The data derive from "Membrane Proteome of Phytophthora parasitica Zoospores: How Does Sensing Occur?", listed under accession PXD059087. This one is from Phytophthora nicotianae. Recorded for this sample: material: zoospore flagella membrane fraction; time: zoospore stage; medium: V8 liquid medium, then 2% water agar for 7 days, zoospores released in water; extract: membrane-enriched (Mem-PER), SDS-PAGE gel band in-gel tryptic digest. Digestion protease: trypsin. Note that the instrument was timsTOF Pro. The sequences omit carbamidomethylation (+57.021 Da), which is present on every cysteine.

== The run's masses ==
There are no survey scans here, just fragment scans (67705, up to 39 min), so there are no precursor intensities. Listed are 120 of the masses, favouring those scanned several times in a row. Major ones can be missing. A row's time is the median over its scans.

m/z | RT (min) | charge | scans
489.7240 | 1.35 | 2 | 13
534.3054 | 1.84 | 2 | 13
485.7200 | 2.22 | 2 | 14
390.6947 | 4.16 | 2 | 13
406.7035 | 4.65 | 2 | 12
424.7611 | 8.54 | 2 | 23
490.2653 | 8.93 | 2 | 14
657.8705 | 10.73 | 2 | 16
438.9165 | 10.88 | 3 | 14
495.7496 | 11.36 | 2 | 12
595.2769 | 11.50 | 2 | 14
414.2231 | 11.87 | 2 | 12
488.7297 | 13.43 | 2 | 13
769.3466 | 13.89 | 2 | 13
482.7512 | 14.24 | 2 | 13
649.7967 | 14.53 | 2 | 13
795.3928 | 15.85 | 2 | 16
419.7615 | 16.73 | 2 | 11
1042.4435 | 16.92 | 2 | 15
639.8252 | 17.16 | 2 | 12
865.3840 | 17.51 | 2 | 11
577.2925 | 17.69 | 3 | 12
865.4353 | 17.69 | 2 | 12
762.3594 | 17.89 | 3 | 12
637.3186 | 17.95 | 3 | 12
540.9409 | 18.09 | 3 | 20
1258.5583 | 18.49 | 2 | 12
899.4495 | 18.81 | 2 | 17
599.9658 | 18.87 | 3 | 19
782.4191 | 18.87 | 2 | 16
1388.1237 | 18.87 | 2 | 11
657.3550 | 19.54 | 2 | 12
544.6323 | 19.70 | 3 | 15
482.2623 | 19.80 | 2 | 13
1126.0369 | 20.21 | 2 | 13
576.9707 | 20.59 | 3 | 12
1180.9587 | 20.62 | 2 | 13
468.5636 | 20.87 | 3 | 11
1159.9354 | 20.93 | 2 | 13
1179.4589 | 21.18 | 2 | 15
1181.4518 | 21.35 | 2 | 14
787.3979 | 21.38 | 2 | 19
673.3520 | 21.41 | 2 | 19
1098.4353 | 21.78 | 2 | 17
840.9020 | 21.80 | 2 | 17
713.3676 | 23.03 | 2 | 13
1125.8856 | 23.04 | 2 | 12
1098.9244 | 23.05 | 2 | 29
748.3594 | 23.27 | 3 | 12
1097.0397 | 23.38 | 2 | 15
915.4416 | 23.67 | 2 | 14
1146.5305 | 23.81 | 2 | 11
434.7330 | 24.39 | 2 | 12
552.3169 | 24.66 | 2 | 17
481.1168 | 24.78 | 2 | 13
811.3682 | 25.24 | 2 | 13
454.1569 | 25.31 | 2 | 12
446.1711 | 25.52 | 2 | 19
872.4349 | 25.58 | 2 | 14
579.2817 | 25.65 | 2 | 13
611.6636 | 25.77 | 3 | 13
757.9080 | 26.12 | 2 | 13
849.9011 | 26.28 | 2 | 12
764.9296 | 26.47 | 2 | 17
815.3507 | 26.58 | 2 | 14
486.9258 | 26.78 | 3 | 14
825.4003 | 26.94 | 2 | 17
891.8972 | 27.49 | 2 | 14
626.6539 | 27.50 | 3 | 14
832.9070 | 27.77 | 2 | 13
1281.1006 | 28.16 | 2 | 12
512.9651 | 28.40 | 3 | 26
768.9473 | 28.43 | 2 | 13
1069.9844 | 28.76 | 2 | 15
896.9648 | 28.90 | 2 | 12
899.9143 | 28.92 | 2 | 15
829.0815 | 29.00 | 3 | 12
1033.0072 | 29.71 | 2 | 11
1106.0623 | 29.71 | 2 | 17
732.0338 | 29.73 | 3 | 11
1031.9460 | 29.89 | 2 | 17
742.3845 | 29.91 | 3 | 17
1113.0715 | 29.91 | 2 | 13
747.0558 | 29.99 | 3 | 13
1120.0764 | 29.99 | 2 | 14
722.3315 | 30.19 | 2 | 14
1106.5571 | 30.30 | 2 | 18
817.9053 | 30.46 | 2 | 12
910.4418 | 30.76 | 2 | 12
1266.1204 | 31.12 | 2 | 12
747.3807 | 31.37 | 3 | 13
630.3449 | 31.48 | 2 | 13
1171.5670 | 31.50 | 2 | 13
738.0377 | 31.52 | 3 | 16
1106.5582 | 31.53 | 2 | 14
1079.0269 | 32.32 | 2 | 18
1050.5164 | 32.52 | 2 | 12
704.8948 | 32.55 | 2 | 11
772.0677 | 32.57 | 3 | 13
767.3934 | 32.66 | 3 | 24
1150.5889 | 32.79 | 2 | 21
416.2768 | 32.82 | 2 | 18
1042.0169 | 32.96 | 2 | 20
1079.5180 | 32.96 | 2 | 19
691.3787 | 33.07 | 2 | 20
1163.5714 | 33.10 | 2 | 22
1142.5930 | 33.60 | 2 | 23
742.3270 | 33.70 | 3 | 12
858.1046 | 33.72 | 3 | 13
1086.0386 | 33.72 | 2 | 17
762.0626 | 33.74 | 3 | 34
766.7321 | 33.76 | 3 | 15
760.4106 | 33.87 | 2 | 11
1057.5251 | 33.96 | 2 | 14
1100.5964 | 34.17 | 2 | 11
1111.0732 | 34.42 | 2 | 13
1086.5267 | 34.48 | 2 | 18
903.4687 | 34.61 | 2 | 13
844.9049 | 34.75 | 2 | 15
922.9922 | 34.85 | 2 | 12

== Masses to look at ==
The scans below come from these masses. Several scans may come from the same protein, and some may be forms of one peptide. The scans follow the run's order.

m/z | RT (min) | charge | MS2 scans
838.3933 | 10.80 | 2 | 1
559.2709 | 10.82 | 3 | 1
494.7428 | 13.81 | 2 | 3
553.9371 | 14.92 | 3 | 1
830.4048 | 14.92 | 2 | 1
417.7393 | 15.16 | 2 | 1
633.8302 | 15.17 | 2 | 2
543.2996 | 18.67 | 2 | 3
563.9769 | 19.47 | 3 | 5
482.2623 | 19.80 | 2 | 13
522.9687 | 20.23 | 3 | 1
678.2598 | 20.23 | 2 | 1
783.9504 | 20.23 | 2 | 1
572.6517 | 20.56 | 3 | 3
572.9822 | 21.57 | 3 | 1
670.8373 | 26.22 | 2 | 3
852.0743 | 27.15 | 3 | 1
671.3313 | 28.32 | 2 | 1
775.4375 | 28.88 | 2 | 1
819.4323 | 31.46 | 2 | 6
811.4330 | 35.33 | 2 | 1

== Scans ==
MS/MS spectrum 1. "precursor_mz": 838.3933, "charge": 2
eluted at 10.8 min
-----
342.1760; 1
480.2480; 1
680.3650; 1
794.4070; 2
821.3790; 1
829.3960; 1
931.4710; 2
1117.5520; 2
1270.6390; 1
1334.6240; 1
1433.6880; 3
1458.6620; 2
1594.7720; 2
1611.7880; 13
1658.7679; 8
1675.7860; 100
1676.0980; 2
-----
Suggested sequence: NQVAM[Oxidation]NAHNTVFDAK - 90%
Assignments: 342.1760 is b3, 480.2480 is y4, 680.3650 is y6, 794.4070 is y7, 829.3960 is precursor-H2O^2+, 931.4710 is y8, 1334.6240 is y12, 1433.6880 is y13, 1458.6620 is b13, 1675.7860 is precursor

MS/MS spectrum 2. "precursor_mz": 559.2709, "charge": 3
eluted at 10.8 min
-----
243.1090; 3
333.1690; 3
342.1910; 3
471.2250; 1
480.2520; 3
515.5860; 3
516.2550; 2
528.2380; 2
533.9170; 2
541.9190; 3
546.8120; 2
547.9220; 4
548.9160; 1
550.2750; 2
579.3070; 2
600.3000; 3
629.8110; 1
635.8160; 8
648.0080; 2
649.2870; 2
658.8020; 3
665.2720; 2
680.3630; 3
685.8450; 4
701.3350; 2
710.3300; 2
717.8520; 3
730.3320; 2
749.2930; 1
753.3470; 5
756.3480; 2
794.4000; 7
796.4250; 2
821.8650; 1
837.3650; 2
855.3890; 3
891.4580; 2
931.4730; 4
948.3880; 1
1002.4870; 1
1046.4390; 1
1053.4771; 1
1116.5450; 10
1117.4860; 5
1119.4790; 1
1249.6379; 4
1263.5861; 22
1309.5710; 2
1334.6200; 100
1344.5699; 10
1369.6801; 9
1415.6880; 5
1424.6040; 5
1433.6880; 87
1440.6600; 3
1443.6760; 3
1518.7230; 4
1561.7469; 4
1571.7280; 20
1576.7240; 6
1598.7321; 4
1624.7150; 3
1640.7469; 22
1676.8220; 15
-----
Same neutral mass as scan 1, in a different charge state and at about the same time. Recurring here: scan 1's y4, y6, y7, y8, y12 and y13.
Suggested sequence: NQVAM[Oxidation]NAHNTVFDAK - 99%
Assignments: 243.1090 is b2, 480.2520 is y4, 579.3070 is y5, 658.8020 is y12-H2O^2+, 680.3630 is y6, 756.3480 is b14-H2O^2+, 794.4000 is y7, 931.4730 is y8, 1002.4870 is y9, 1116.5450 is y10, 1263.5861 is y11, 1334.6200 is y12, 1415.6880 is y13-H2O, 1433.6880 is y13, 1561.7469 is y14

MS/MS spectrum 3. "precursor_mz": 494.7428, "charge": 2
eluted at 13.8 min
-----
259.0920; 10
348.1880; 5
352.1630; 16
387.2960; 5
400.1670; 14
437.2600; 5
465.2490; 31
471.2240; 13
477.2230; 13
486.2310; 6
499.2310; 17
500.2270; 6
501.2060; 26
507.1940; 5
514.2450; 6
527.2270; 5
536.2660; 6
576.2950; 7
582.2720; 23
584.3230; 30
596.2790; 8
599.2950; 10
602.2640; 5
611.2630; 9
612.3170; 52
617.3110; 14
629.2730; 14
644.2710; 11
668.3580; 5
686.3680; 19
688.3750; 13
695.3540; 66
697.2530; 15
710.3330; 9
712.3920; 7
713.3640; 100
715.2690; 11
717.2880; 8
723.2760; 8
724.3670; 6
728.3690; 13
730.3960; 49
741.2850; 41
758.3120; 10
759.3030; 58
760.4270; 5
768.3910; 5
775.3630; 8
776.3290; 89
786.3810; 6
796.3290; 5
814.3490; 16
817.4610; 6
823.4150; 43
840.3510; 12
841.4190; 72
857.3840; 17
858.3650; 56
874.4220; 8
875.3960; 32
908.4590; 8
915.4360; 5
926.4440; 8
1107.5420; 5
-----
Suggested sequence: LVDHFTQE - 99%
Assignments: 259.0920 is y2-NH3, 352.1630 is int. VDH, 400.1670 is int. DHF, 465.2490 is b4, 486.2310 is precursor-NH3^2+, 499.2310 is int. VDHF, 514.2450 is int. HFTQ, 584.3230 is a5, 612.3170 is b5, 644.2710 is y5-NH3, 695.3540 is b6-H2O, 713.3640 is b6, 758.3120 is y6-H2O, 759.3030 is y6-NH3, 776.3290 is y6, 823.4150 is b7-H2O, 841.4190 is b7, 857.3840 is y7-H2O, 858.3650 is y7-NH3, 875.3960 is y7

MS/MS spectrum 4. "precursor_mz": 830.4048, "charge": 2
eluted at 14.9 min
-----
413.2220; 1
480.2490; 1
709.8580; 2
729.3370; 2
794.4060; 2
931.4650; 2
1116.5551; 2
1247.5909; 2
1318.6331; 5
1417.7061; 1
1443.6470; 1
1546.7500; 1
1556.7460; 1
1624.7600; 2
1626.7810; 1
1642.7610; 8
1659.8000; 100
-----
Compared with scan 1, this peptide measures about 15.98 Da lighter. The peaks in common include that scan's y4, y7 and y8. Shifted by that mass: that scan's y12 to 1318.6331, y13 to 1417.7061.
Suggested sequence: NQVAMNAHNTVFDAK - 90%
Assignments: 413.2220 is b4, 480.2490 is y4, 729.3370 is b7, 794.4060 is y7, 931.4650 is y8, 1116.5551 is y10, 1247.5909 is y11, 1318.6331 is y12, 1417.7061 is y13, 1659.8000 is precursor

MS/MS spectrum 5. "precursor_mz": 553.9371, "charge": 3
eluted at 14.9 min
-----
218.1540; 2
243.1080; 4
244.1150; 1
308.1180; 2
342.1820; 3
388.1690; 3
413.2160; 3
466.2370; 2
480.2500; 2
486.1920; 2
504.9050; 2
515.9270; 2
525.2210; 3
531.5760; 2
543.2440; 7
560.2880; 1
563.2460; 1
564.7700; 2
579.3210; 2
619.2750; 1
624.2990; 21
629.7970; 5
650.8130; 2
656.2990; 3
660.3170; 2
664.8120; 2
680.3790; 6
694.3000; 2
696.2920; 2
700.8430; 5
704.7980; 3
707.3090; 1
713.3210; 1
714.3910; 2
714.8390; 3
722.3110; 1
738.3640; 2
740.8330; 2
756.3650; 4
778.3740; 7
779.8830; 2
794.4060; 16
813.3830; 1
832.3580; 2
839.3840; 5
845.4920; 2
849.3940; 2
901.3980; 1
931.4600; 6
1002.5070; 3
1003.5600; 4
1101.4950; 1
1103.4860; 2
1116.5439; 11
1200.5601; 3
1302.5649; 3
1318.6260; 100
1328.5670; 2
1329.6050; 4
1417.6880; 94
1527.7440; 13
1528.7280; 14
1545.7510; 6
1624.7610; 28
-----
The same neutral mass as scan 4, at another charge and at about the same time. Shared peaks include scan 4's b4, y4, y7, y8, y10, y12 and y13.
Suggested sequence: NQVAMNAHNTVFDAK - 99%
Assignments: 218.1540 is y2, 243.1080 is b2, 342.1820 is b3, 388.1690 is int. AMNA, 413.2160 is b4, 466.2370 is y8^2+, 480.2500 is y4, 579.3210 is y5, 624.2990 is y11^2+, 650.8130 is y12-H2O^2+, 700.8430 is y13-NH3^2+, 713.3210 is b13-NH3^2+, 794.4060 is y7, 931.4600 is y8, 1002.5070 is y9, 1116.5439 is y10, 1318.6260 is y12, 1417.6880 is y13, 1527.7440 is y14-H2O, 1528.7280 is y14-NH3, 1545.7510 is y14

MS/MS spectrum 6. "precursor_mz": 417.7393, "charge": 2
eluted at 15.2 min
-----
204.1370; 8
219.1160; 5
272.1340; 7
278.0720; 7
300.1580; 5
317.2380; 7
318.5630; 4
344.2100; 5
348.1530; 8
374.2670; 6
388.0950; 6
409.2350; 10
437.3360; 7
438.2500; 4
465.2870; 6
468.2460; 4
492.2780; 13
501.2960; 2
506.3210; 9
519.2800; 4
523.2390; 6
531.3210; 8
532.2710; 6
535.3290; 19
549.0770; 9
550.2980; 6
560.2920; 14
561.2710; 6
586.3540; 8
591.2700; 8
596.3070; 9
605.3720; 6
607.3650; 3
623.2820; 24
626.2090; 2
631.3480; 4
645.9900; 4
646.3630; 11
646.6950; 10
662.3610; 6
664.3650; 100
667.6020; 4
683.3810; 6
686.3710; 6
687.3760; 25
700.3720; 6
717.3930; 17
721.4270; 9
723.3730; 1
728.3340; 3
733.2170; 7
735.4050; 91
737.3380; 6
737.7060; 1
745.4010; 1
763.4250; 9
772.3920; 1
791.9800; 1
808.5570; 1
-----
Suggested sequence: VAEAFIGK - 50%
Assignments: 204.1370 is y2, 219.1160 is int. AF, 300.1580 is b3, 409.2350 is precursor-NH3^2+, 535.3290 is y5, 631.3480 is b6, 646.3630 is y6-H2O, 664.3650 is y6, 717.3930 is y7-H2O, 735.4050 is y7

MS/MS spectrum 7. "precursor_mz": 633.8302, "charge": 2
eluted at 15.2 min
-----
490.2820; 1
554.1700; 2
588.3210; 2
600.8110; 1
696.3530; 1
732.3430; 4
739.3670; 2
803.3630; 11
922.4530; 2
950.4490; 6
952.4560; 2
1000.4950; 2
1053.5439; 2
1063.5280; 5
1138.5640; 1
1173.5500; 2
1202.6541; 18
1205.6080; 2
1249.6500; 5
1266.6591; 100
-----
Suggested sequence: M[Oxidation]REVAEAFIGK - 75%
Assignments: 732.3430 is b6, 803.3630 is b7, 950.4490 is b8, 1063.5280 is b9, 1266.6591 is precursor

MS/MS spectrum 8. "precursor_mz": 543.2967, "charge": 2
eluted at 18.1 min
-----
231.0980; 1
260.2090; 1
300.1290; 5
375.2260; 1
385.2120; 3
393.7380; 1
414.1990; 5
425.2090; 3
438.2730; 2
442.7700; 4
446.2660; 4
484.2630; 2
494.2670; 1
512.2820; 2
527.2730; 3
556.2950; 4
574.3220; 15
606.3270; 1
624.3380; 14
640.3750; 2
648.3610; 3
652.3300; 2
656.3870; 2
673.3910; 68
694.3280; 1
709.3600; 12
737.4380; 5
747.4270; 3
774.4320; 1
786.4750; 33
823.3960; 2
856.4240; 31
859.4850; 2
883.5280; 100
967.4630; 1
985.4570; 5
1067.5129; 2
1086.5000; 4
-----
Suggested sequence: SDPIVQADIK - 99%
Assignments: 375.2260 is y3, 393.7380 is y7^2+, 414.1990 is int. VQAD, 438.2730 is int. PIVQ, 446.2660 is y4, 494.2670 is b5-H2O, 574.3220 is y5, 624.3380 is int. PIVQAD, 673.3910 is y6, 786.4750 is y7, 883.5280 is y8

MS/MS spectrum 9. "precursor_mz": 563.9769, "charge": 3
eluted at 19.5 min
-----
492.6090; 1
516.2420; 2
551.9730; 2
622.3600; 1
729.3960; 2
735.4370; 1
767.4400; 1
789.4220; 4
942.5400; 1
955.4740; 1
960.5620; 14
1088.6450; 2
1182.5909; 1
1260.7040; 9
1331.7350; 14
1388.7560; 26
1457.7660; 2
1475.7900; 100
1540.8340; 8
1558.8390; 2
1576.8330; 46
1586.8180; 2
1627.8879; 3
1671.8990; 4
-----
Suggested sequence: ITSGAGDKPQITVQFK - 99%
Assignments: 622.3600 is y5, 729.3960 is y14-H2O^2+, 735.4370 is y6, 942.5400 is y8-H2O, 955.4740 is b10, 960.5620 is y8, 1088.6450 is y9, 1260.7040 is y11, 1331.7350 is y12, 1388.7560 is y13, 1457.7660 is y14-H2O, 1475.7900 is y14, 1558.8390 is y15-H2O, 1576.8330 is y15

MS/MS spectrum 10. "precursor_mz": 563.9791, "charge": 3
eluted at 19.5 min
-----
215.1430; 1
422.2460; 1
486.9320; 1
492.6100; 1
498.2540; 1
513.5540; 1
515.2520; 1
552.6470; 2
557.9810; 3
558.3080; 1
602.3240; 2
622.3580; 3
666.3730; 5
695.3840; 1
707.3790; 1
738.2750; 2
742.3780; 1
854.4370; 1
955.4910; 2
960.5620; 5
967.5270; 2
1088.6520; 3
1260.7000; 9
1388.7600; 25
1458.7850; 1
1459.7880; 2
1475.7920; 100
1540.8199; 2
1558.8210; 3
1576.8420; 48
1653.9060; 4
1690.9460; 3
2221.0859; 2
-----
The same precursor as scan 9 and at about the same time. Recurring here: scan 9's b10, y5, y8, y9, y11, y13, y14 and y15.
Suggested sequence: ITSGAGDKPQITVQFK - 99%
Assignments: 215.1430 is b2, 422.2460 is y3, 557.9810 is precursor-H2O^3+, 558.3080 is precursor-NH3^3+, 622.3580 is y5, 666.3730 is y12^2+, 955.4910 is b10, 960.5620 is y8, 1088.6520 is y9, 1260.7000 is y11, 1388.7600 is y13, 1475.7920 is y14, 1558.8210 is y15-H2O, 1576.8420 is y15

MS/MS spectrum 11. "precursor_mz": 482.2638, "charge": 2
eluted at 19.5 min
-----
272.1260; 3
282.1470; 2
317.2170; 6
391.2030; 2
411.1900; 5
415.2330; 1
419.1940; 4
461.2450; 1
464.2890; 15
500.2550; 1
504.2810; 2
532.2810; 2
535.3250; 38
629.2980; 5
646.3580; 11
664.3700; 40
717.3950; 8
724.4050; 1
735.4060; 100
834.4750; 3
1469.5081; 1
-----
Suggested sequence: EVAEAFIGK - 99%
Assignments: 272.1260 is int. AEA, 282.1470 is b3-H2O, 317.2170 is y3, 411.1900 is b4-H2O, 419.1940 is int. AEAF, 464.2890 is y4, 535.3250 is y5, 629.2980 is b6-H2O, 646.3580 is y6-H2O, 664.3700 is y6, 717.3950 is y7-H2O, 735.4060 is y7, 834.4750 is y8

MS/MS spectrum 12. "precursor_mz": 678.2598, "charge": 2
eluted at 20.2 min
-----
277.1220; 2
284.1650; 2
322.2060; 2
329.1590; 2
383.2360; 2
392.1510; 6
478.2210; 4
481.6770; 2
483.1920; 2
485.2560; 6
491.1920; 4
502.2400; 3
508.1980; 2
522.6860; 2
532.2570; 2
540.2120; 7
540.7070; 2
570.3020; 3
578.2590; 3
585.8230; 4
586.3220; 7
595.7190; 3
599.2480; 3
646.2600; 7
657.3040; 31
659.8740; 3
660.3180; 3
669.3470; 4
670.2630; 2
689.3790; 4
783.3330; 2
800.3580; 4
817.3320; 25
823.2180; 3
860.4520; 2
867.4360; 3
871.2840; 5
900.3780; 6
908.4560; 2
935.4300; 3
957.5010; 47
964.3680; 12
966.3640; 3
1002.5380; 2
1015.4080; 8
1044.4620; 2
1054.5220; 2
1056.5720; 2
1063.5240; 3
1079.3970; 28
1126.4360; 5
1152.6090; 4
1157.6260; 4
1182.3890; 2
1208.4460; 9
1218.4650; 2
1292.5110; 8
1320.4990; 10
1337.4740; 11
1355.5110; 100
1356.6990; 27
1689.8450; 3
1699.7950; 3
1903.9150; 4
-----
Suggested sequence: FEDM[Oxidation]CGDYFR - 99%
Assignments: 277.1220 is b2, 329.1590 is y5^2+, 392.1510 is b3, 483.1920 is int. GDYF, 485.2560 is y3, 540.2120 is y8^2+, 595.7190 is y9-H2O^2+, 646.2600 is precursor-CH4SO^2+, 657.3040 is y5, 817.3320 is y6, 871.2840 is b7, 900.3780 is y7-CH4SO, 964.3680 is y7, 1015.4080 is y8-CH4SO, 1079.3970 is y8, 1208.4460 is y9, 1355.5110 is precursor

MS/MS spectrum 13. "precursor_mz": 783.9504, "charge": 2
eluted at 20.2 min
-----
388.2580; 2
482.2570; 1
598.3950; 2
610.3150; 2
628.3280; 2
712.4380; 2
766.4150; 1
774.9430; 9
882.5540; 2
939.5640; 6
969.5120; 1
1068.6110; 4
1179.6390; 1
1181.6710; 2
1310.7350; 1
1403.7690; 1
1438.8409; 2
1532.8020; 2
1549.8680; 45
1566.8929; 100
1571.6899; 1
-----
Suggested sequence: QKELEGVANPILQK - 99%
Assignments: 388.2580 is y3, 482.2570 is b4-NH3, 598.3950 is y5, 610.3150 is b5-H2O, 628.3280 is b5, 712.4380 is y6, 766.4150 is b7-H2O, 774.9430 is precursor-H2O^2+, 882.5540 is y8, 939.5640 is y9, 969.5120 is b9, 1068.6110 is y10, 1179.6390 is b11, 1310.7350 is y12, 1403.7690 is b13-NH3, 1438.8409 is y13, 1566.8929 is precursor

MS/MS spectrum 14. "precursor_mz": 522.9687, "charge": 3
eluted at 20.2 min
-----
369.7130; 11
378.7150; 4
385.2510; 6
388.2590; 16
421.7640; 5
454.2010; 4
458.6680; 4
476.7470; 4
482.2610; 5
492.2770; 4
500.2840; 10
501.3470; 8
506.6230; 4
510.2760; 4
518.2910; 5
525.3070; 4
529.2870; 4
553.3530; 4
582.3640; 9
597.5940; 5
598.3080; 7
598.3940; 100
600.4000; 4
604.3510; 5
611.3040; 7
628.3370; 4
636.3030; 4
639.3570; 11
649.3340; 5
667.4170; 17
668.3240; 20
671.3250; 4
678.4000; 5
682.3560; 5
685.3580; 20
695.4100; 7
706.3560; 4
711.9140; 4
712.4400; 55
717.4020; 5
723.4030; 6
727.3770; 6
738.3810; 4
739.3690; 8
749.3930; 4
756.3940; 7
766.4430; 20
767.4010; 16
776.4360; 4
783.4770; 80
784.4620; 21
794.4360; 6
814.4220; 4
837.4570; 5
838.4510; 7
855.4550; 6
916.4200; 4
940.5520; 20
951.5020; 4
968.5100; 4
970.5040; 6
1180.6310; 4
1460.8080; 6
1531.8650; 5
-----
The same neutral mass as scan 13, in a different charge state and at about the same time. The peaks in common include that scan's b5, y3, y5 and y6.
Suggested sequence: QKELEGVANPILQK - 99%
Assignments: 388.2590 is y3, 476.7470 is b9-NH3^2+, 482.2610 is b4-NH3, 501.3470 is y4, 598.3940 is y5, 611.3040 is b5-NH3, 628.3370 is b5, 668.3240 is b6-NH3, 685.3580 is b6, 695.4100 is y6-NH3, 712.4400 is y6, 766.4430 is y7-NH3, 767.4010 is b7-NH3, 783.4770 is y7, 837.4570 is b8-H2O, 838.4510 is b8-NH3, 855.4550 is b8, 951.5020 is b9-H2O

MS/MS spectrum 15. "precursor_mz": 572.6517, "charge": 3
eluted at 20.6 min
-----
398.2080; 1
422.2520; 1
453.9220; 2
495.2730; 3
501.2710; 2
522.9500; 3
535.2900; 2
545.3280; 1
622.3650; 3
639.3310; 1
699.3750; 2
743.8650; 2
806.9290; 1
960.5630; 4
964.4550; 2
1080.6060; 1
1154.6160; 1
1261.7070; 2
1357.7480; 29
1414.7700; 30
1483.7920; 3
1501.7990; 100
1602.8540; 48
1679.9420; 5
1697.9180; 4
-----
Suggested sequence: ITSGPGDKPQITVQFK - 90%
Assignments: 501.2710 is y14^3+, 622.3650 is y5, 639.3310 is b13-NH3^2+, 699.3750 is y13-NH3^2+, 960.5630 is y8, 1357.7480 is y12, 1414.7700 is y13, 1483.7920 is y14-H2O, 1501.7990 is y14, 1602.8540 is y15

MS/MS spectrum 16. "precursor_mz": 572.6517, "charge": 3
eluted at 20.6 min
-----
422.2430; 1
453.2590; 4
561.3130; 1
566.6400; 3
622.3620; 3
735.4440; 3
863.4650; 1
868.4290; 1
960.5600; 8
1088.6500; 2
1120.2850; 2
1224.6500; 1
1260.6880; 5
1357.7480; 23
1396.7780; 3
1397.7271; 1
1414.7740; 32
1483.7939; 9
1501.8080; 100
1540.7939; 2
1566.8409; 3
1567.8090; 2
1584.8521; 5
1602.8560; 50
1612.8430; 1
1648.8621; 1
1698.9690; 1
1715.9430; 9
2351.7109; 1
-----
Same precursor as scan 15 and at about the same time. Recurring here: that scan's y5, y8, y12, y13, y14 and y15.
Suggested sequence: ITSGPGDKPQITVQFK - 99%
Assignments: 422.2430 is y3, 566.6400 is precursor-H2O^3+, 622.3620 is y5, 735.4440 is y6, 960.5600 is y8, 1088.6500 is y9, 1260.6880 is y11, 1357.7480 is y12, 1396.7780 is y13-H2O, 1414.7740 is y13, 1483.7939 is y14-H2O, 1501.8080 is y14, 1584.8521 is y15-H2O, 1602.8560 is y15, 1715.9430 is precursor

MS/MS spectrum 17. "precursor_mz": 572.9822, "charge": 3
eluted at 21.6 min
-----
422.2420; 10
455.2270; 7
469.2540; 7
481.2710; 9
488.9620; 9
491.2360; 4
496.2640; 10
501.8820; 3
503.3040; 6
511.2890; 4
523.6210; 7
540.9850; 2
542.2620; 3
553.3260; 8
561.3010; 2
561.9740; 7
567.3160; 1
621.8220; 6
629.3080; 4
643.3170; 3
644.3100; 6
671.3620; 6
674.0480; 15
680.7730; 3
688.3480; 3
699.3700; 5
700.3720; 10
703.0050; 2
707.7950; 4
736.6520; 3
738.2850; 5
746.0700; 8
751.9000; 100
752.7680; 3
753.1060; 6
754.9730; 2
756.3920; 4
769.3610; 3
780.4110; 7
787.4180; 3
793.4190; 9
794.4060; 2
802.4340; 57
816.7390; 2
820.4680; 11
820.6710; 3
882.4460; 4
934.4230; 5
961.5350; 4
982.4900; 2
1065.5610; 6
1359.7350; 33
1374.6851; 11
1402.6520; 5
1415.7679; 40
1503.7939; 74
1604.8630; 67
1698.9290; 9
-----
Suggested sequence: ITSGPGDKPQ[Deamidated]ITVQFK - 45%
Assignments: 422.2420 is y3, 481.2710 is y8^2+, 503.3040 is y4-H2O, 671.3620 is y12-NH3^2+, 699.3700 is y13-H2O^2+, 751.9000 is y14^2+, 756.3920 is b8, 793.4190 is y15-H2O^2+, 802.4340 is y15^2+, 961.5350 is y8, 982.4900 is b10, 1415.7679 is y13

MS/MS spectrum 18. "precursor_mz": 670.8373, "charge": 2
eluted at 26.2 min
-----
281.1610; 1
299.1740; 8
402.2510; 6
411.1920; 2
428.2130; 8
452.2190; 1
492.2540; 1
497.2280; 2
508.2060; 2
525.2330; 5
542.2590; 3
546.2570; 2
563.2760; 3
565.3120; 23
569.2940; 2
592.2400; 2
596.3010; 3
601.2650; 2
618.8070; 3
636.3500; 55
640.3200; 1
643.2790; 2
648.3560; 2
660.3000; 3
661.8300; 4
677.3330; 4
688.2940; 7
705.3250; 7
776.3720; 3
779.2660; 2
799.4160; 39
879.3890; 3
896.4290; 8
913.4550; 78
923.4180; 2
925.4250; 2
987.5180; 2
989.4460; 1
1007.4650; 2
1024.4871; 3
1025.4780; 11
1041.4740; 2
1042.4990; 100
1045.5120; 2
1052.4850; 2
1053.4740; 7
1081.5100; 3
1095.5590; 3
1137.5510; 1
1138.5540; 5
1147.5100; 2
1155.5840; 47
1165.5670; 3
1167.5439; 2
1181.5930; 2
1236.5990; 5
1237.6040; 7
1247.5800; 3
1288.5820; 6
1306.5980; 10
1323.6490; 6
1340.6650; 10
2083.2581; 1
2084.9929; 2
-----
Suggested sequence: NALENYAYNLR - 99%
Assignments: 281.1610 is b3-H2O, 299.1740 is b3, 402.2510 is y3, 411.1920 is b4-NH3, 428.2130 is b4, 525.2330 is b5-NH3, 542.2590 is b5, 565.3120 is y4, 569.2940 is y9-H2O^2+, 636.3500 is y5, 661.8300 is precursor-H2O^2+, 677.3330 is a6, 688.2940 is b6-NH3, 705.3250 is b6, 776.3720 is b7, 799.4160 is y6, 896.4290 is y7-NH3, 913.4550 is y7, 1024.4871 is y8-H2O, 1025.4780 is y8-NH3, 1042.4990 is y8, 1053.4740 is b9, 1138.5540 is y9-NH3, 1155.5840 is y9, 1340.6650 is precursor

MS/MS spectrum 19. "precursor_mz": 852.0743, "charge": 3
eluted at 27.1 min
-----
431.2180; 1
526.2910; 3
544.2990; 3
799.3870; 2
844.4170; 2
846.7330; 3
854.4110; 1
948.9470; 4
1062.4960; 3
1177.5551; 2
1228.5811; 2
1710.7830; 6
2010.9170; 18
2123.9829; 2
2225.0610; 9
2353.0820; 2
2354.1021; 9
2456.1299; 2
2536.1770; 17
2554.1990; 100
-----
Suggested sequence: VTETINWLDANQSAEKEEYEGK - 90%
Assignments: 431.2180 is b4, 526.2910 is b5-H2O, 544.2990 is b5, 844.4170 is b7, 948.9470 is y16^2+, 1062.4960 is y18^2+, 1177.5551 is y20^2+, 1710.7830 is y15, 2010.9170 is y17, 2123.9829 is y18, 2225.0610 is y19, 2354.1021 is y20, 2554.1990 is precursor

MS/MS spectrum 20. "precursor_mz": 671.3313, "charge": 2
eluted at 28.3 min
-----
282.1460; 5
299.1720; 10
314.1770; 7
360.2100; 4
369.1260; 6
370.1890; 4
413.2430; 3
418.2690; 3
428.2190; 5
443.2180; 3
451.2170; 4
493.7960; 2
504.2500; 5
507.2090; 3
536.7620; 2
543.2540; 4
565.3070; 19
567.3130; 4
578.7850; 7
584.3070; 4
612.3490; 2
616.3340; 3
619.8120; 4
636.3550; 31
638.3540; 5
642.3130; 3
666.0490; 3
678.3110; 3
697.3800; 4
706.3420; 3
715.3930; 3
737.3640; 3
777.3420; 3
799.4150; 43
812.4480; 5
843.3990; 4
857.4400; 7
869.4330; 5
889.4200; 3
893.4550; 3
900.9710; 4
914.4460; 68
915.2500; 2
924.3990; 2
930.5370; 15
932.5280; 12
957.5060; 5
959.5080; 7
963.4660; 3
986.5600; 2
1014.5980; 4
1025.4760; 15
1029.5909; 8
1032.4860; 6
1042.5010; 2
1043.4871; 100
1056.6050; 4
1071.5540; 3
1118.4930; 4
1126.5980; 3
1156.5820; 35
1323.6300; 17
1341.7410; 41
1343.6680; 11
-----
Compared with scan 18, this peptide measures about 0.99 Da heavier. Recurring here: that scan's b3, b4, y4, y5 and y6. Shifted by that mass: scan 18's b5 to 543.2540, b7 to 777.3420, y7 to 914.4460, y8 to 1043.4871, y9 to 1156.5820.
Suggested sequence: NALEN[Deamidated]YAYNLR - 99%
Assignments: 282.1460 is b3-NH3, 299.1720 is b3, 428.2190 is b4, 543.2540 is b5, 565.3070 is y4, 578.7850 is y9^2+, 636.3550 is y5, 777.3420 is b7, 799.4150 is y6, 914.4460 is y7, 1025.4760 is y8-H2O, 1043.4871 is y8, 1156.5820 is y9

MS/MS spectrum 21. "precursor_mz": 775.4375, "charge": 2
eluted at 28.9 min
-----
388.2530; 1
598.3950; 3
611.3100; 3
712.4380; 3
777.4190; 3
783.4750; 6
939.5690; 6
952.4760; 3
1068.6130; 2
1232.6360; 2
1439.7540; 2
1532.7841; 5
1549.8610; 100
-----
Relative to scan 14, this peptide measures about 17.02 Da lighter. The peaks in common include that scan's y3, y5, y6 and y7. Moved by the same mass: that scan's b5 to 611.3100.
Suggested sequence: [Gln->pyro-Glu]-QKELEGVANPILQK - 90%
Assignments: 388.2530 is y3, 598.3950 is y5, 611.3100 is b5, 712.4380 is y6, 783.4750 is y7, 939.5690 is y9, 952.4760 is b9, 1068.6130 is y10, 1549.8610 is precursor

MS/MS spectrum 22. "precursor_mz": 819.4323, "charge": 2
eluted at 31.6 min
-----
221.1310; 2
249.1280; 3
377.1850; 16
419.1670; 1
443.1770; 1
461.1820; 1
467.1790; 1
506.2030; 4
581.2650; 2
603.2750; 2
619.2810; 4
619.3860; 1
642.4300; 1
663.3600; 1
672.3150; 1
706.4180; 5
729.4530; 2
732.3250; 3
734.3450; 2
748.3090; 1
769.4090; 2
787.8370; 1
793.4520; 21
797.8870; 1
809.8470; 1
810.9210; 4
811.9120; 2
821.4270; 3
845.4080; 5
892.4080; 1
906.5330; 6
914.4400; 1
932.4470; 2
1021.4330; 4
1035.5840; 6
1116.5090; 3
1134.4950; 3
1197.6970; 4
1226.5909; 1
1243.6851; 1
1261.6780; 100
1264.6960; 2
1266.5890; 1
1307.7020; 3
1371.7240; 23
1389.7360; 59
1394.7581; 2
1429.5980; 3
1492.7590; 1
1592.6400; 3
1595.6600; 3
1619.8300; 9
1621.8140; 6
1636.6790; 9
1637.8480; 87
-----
Suggested sequence: TFQPEEISSM[Oxidation]VLIK - 99%
Assignments: 221.1310 is a2, 249.1280 is b2, 377.1850 is b3, 603.2750 is b5, 619.3860 is y5, 706.4180 is y6, 729.4530 is y7-CH4SO, 732.3250 is b6, 793.4520 is y7, 810.9210 is precursor-NH3^2+, 845.4080 is b7, 906.5330 is y8, 914.4400 is b8-H2O, 932.4470 is b8, 1035.5840 is y9, 1243.6851 is y11-H2O, 1261.6780 is y11, 1371.7240 is y12-H2O, 1389.7360 is y12, 1637.8480 is precursor

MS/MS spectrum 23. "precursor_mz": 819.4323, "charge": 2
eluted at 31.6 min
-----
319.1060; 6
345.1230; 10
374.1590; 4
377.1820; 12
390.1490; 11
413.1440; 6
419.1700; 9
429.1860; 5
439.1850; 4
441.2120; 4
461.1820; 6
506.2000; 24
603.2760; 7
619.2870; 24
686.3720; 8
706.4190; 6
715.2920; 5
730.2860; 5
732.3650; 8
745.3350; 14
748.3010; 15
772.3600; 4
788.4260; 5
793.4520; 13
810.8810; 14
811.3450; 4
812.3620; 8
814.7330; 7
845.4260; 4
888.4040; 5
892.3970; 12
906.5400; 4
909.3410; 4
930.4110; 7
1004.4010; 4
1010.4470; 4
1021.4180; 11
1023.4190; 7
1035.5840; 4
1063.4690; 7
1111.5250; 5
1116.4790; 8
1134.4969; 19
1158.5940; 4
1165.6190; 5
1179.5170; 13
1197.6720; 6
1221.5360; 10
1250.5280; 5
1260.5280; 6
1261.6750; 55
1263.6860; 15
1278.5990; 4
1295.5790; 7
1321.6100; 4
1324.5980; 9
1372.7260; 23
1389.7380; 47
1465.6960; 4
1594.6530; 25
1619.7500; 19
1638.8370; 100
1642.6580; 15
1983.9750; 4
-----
Same precursor as scan 22 and at about the same time. The peaks in common include that scan's b3, b5, y6, y7, y8, y9, y11 and y12.
Suggested sequence: TFQPEEISSM[Oxidation]VLIK - 90%
Assignments: 377.1820 is b3, 603.2760 is b5, 686.3720 is y12-H2O^2+, 706.4190 is y6, 715.2920 is b6-NH3, 793.4520 is y7, 906.5400 is y8, 1035.5840 is y9, 1197.6720 is y11-CH4SO, 1261.6750 is y11, 1372.7260 is y12-NH3, 1389.7380 is y12

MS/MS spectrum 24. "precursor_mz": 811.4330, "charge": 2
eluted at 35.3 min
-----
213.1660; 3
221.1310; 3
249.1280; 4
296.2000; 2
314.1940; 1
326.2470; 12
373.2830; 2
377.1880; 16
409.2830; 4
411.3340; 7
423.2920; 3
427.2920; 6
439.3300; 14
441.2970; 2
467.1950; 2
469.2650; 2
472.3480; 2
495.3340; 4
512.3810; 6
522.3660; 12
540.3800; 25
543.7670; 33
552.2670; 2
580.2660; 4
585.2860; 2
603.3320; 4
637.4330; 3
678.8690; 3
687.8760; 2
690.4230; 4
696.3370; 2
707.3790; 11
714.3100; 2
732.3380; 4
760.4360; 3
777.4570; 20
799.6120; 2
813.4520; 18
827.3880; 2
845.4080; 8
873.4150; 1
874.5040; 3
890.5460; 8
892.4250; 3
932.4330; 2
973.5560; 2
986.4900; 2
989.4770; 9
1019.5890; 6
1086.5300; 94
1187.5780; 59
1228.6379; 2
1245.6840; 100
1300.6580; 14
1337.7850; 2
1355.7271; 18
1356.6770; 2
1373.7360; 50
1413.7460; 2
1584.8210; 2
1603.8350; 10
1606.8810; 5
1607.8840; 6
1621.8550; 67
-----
Compared with scan 22, the neutral mass is about 16.00 Da lighter. Recurring here: that scan's b2, b3, b6, b7 and b8. Shifted by that mass: that scan's y6 to 690.4230, y7 to 777.4570, y8 to 890.5460, y9 to 1019.5890, y11 to 1245.6840.
Suggested sequence: TFQPEEISSMVLIK - 99%
Assignments: 221.1310 is a2, 249.1280 is b2, 326.2470 is int. VLI, 373.2830 is y3, 377.1880 is b3, 472.3480 is y4, 678.8690 is y12-NH3^2+, 690.4230 is y6, 714.3100 is b6-H2O, 732.3380 is b6, 760.4360 is y7-NH3, 777.4570 is y7, 827.3880 is b7-H2O, 845.4080 is b7, 890.5460 is y8, 932.4330 is b8, 1019.5890 is y9, 1228.6379 is y11-NH3, 1245.6840 is y11, 1355.7271 is y12-H2O, 1373.7360 is y12, 1621.8550 is precursor

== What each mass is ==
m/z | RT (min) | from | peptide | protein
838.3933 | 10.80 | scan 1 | NQVAM[Oxidation]NAHNTVFDAK | Hsp70a
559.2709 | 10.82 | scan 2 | NQVAM[Oxidation]NAHNTVFDAK | Hsp70a
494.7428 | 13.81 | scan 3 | LVDHFTQE | Hsp70a
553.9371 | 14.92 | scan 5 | NQVAMNAHNTVFDAK | Hsp70a
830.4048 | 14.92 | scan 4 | NQVAMNAHNTVFDAK | Hsp70a
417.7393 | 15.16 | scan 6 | VAEAFIGK (uncertain) | Hsp70a, if the peptide is right
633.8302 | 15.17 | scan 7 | M[Oxidation]REVAEAFIGK (uncertain) | Hsp70a, if the peptide is right
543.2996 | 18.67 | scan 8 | SDPIVQADIK | Hsp70a
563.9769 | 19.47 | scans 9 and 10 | ITSGAGDKPQITVQFK | Hsp70a
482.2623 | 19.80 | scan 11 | EVAEAFIGK | Hsp70a
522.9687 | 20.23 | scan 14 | QKELEGVANPILQK | Hsp70a
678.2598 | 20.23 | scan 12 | FEDM[Oxidation]CGDYFR | Hsp70a
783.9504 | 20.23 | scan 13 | QKELEGVANPILQK | Hsp70a
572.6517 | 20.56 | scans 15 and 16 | ITSGPGDKPQITVQFK | a variant or close relative of Hsp70a
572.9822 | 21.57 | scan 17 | ITSGPGDKPQ[Deamidated]ITVQFK (only a guess) | a variant or close relative of Hsp70a, if the peptide is right
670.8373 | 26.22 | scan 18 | NALENYAYNLR | Hsp70a
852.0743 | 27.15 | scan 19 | VTETINWLDANQSAEKEEYEGK | Hsp70a
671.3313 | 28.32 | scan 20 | NALEN[Deamidated]YAYNLR | Hsp70a
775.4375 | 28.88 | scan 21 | [Gln->pyro-Glu]-QKELEGVANPILQK | Hsp70a
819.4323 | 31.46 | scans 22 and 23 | TFQPEEISSM[Oxidation]VLIK | Hsp70a
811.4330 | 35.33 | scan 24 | TFQPEEISSMVLIK | Hsp70a

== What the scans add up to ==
- Scans 1, 2, 3, 4, 5, 8, 9, 10, 11, 12, 13, 14, 15, 16, 18, 19, 20, 21, 22, 23 and 24: 11 peptides of Heat shock protein 70 (Hsp70a, Q6SL82) or of its close relatives. Scans 6, 7 and 17 may belong here too.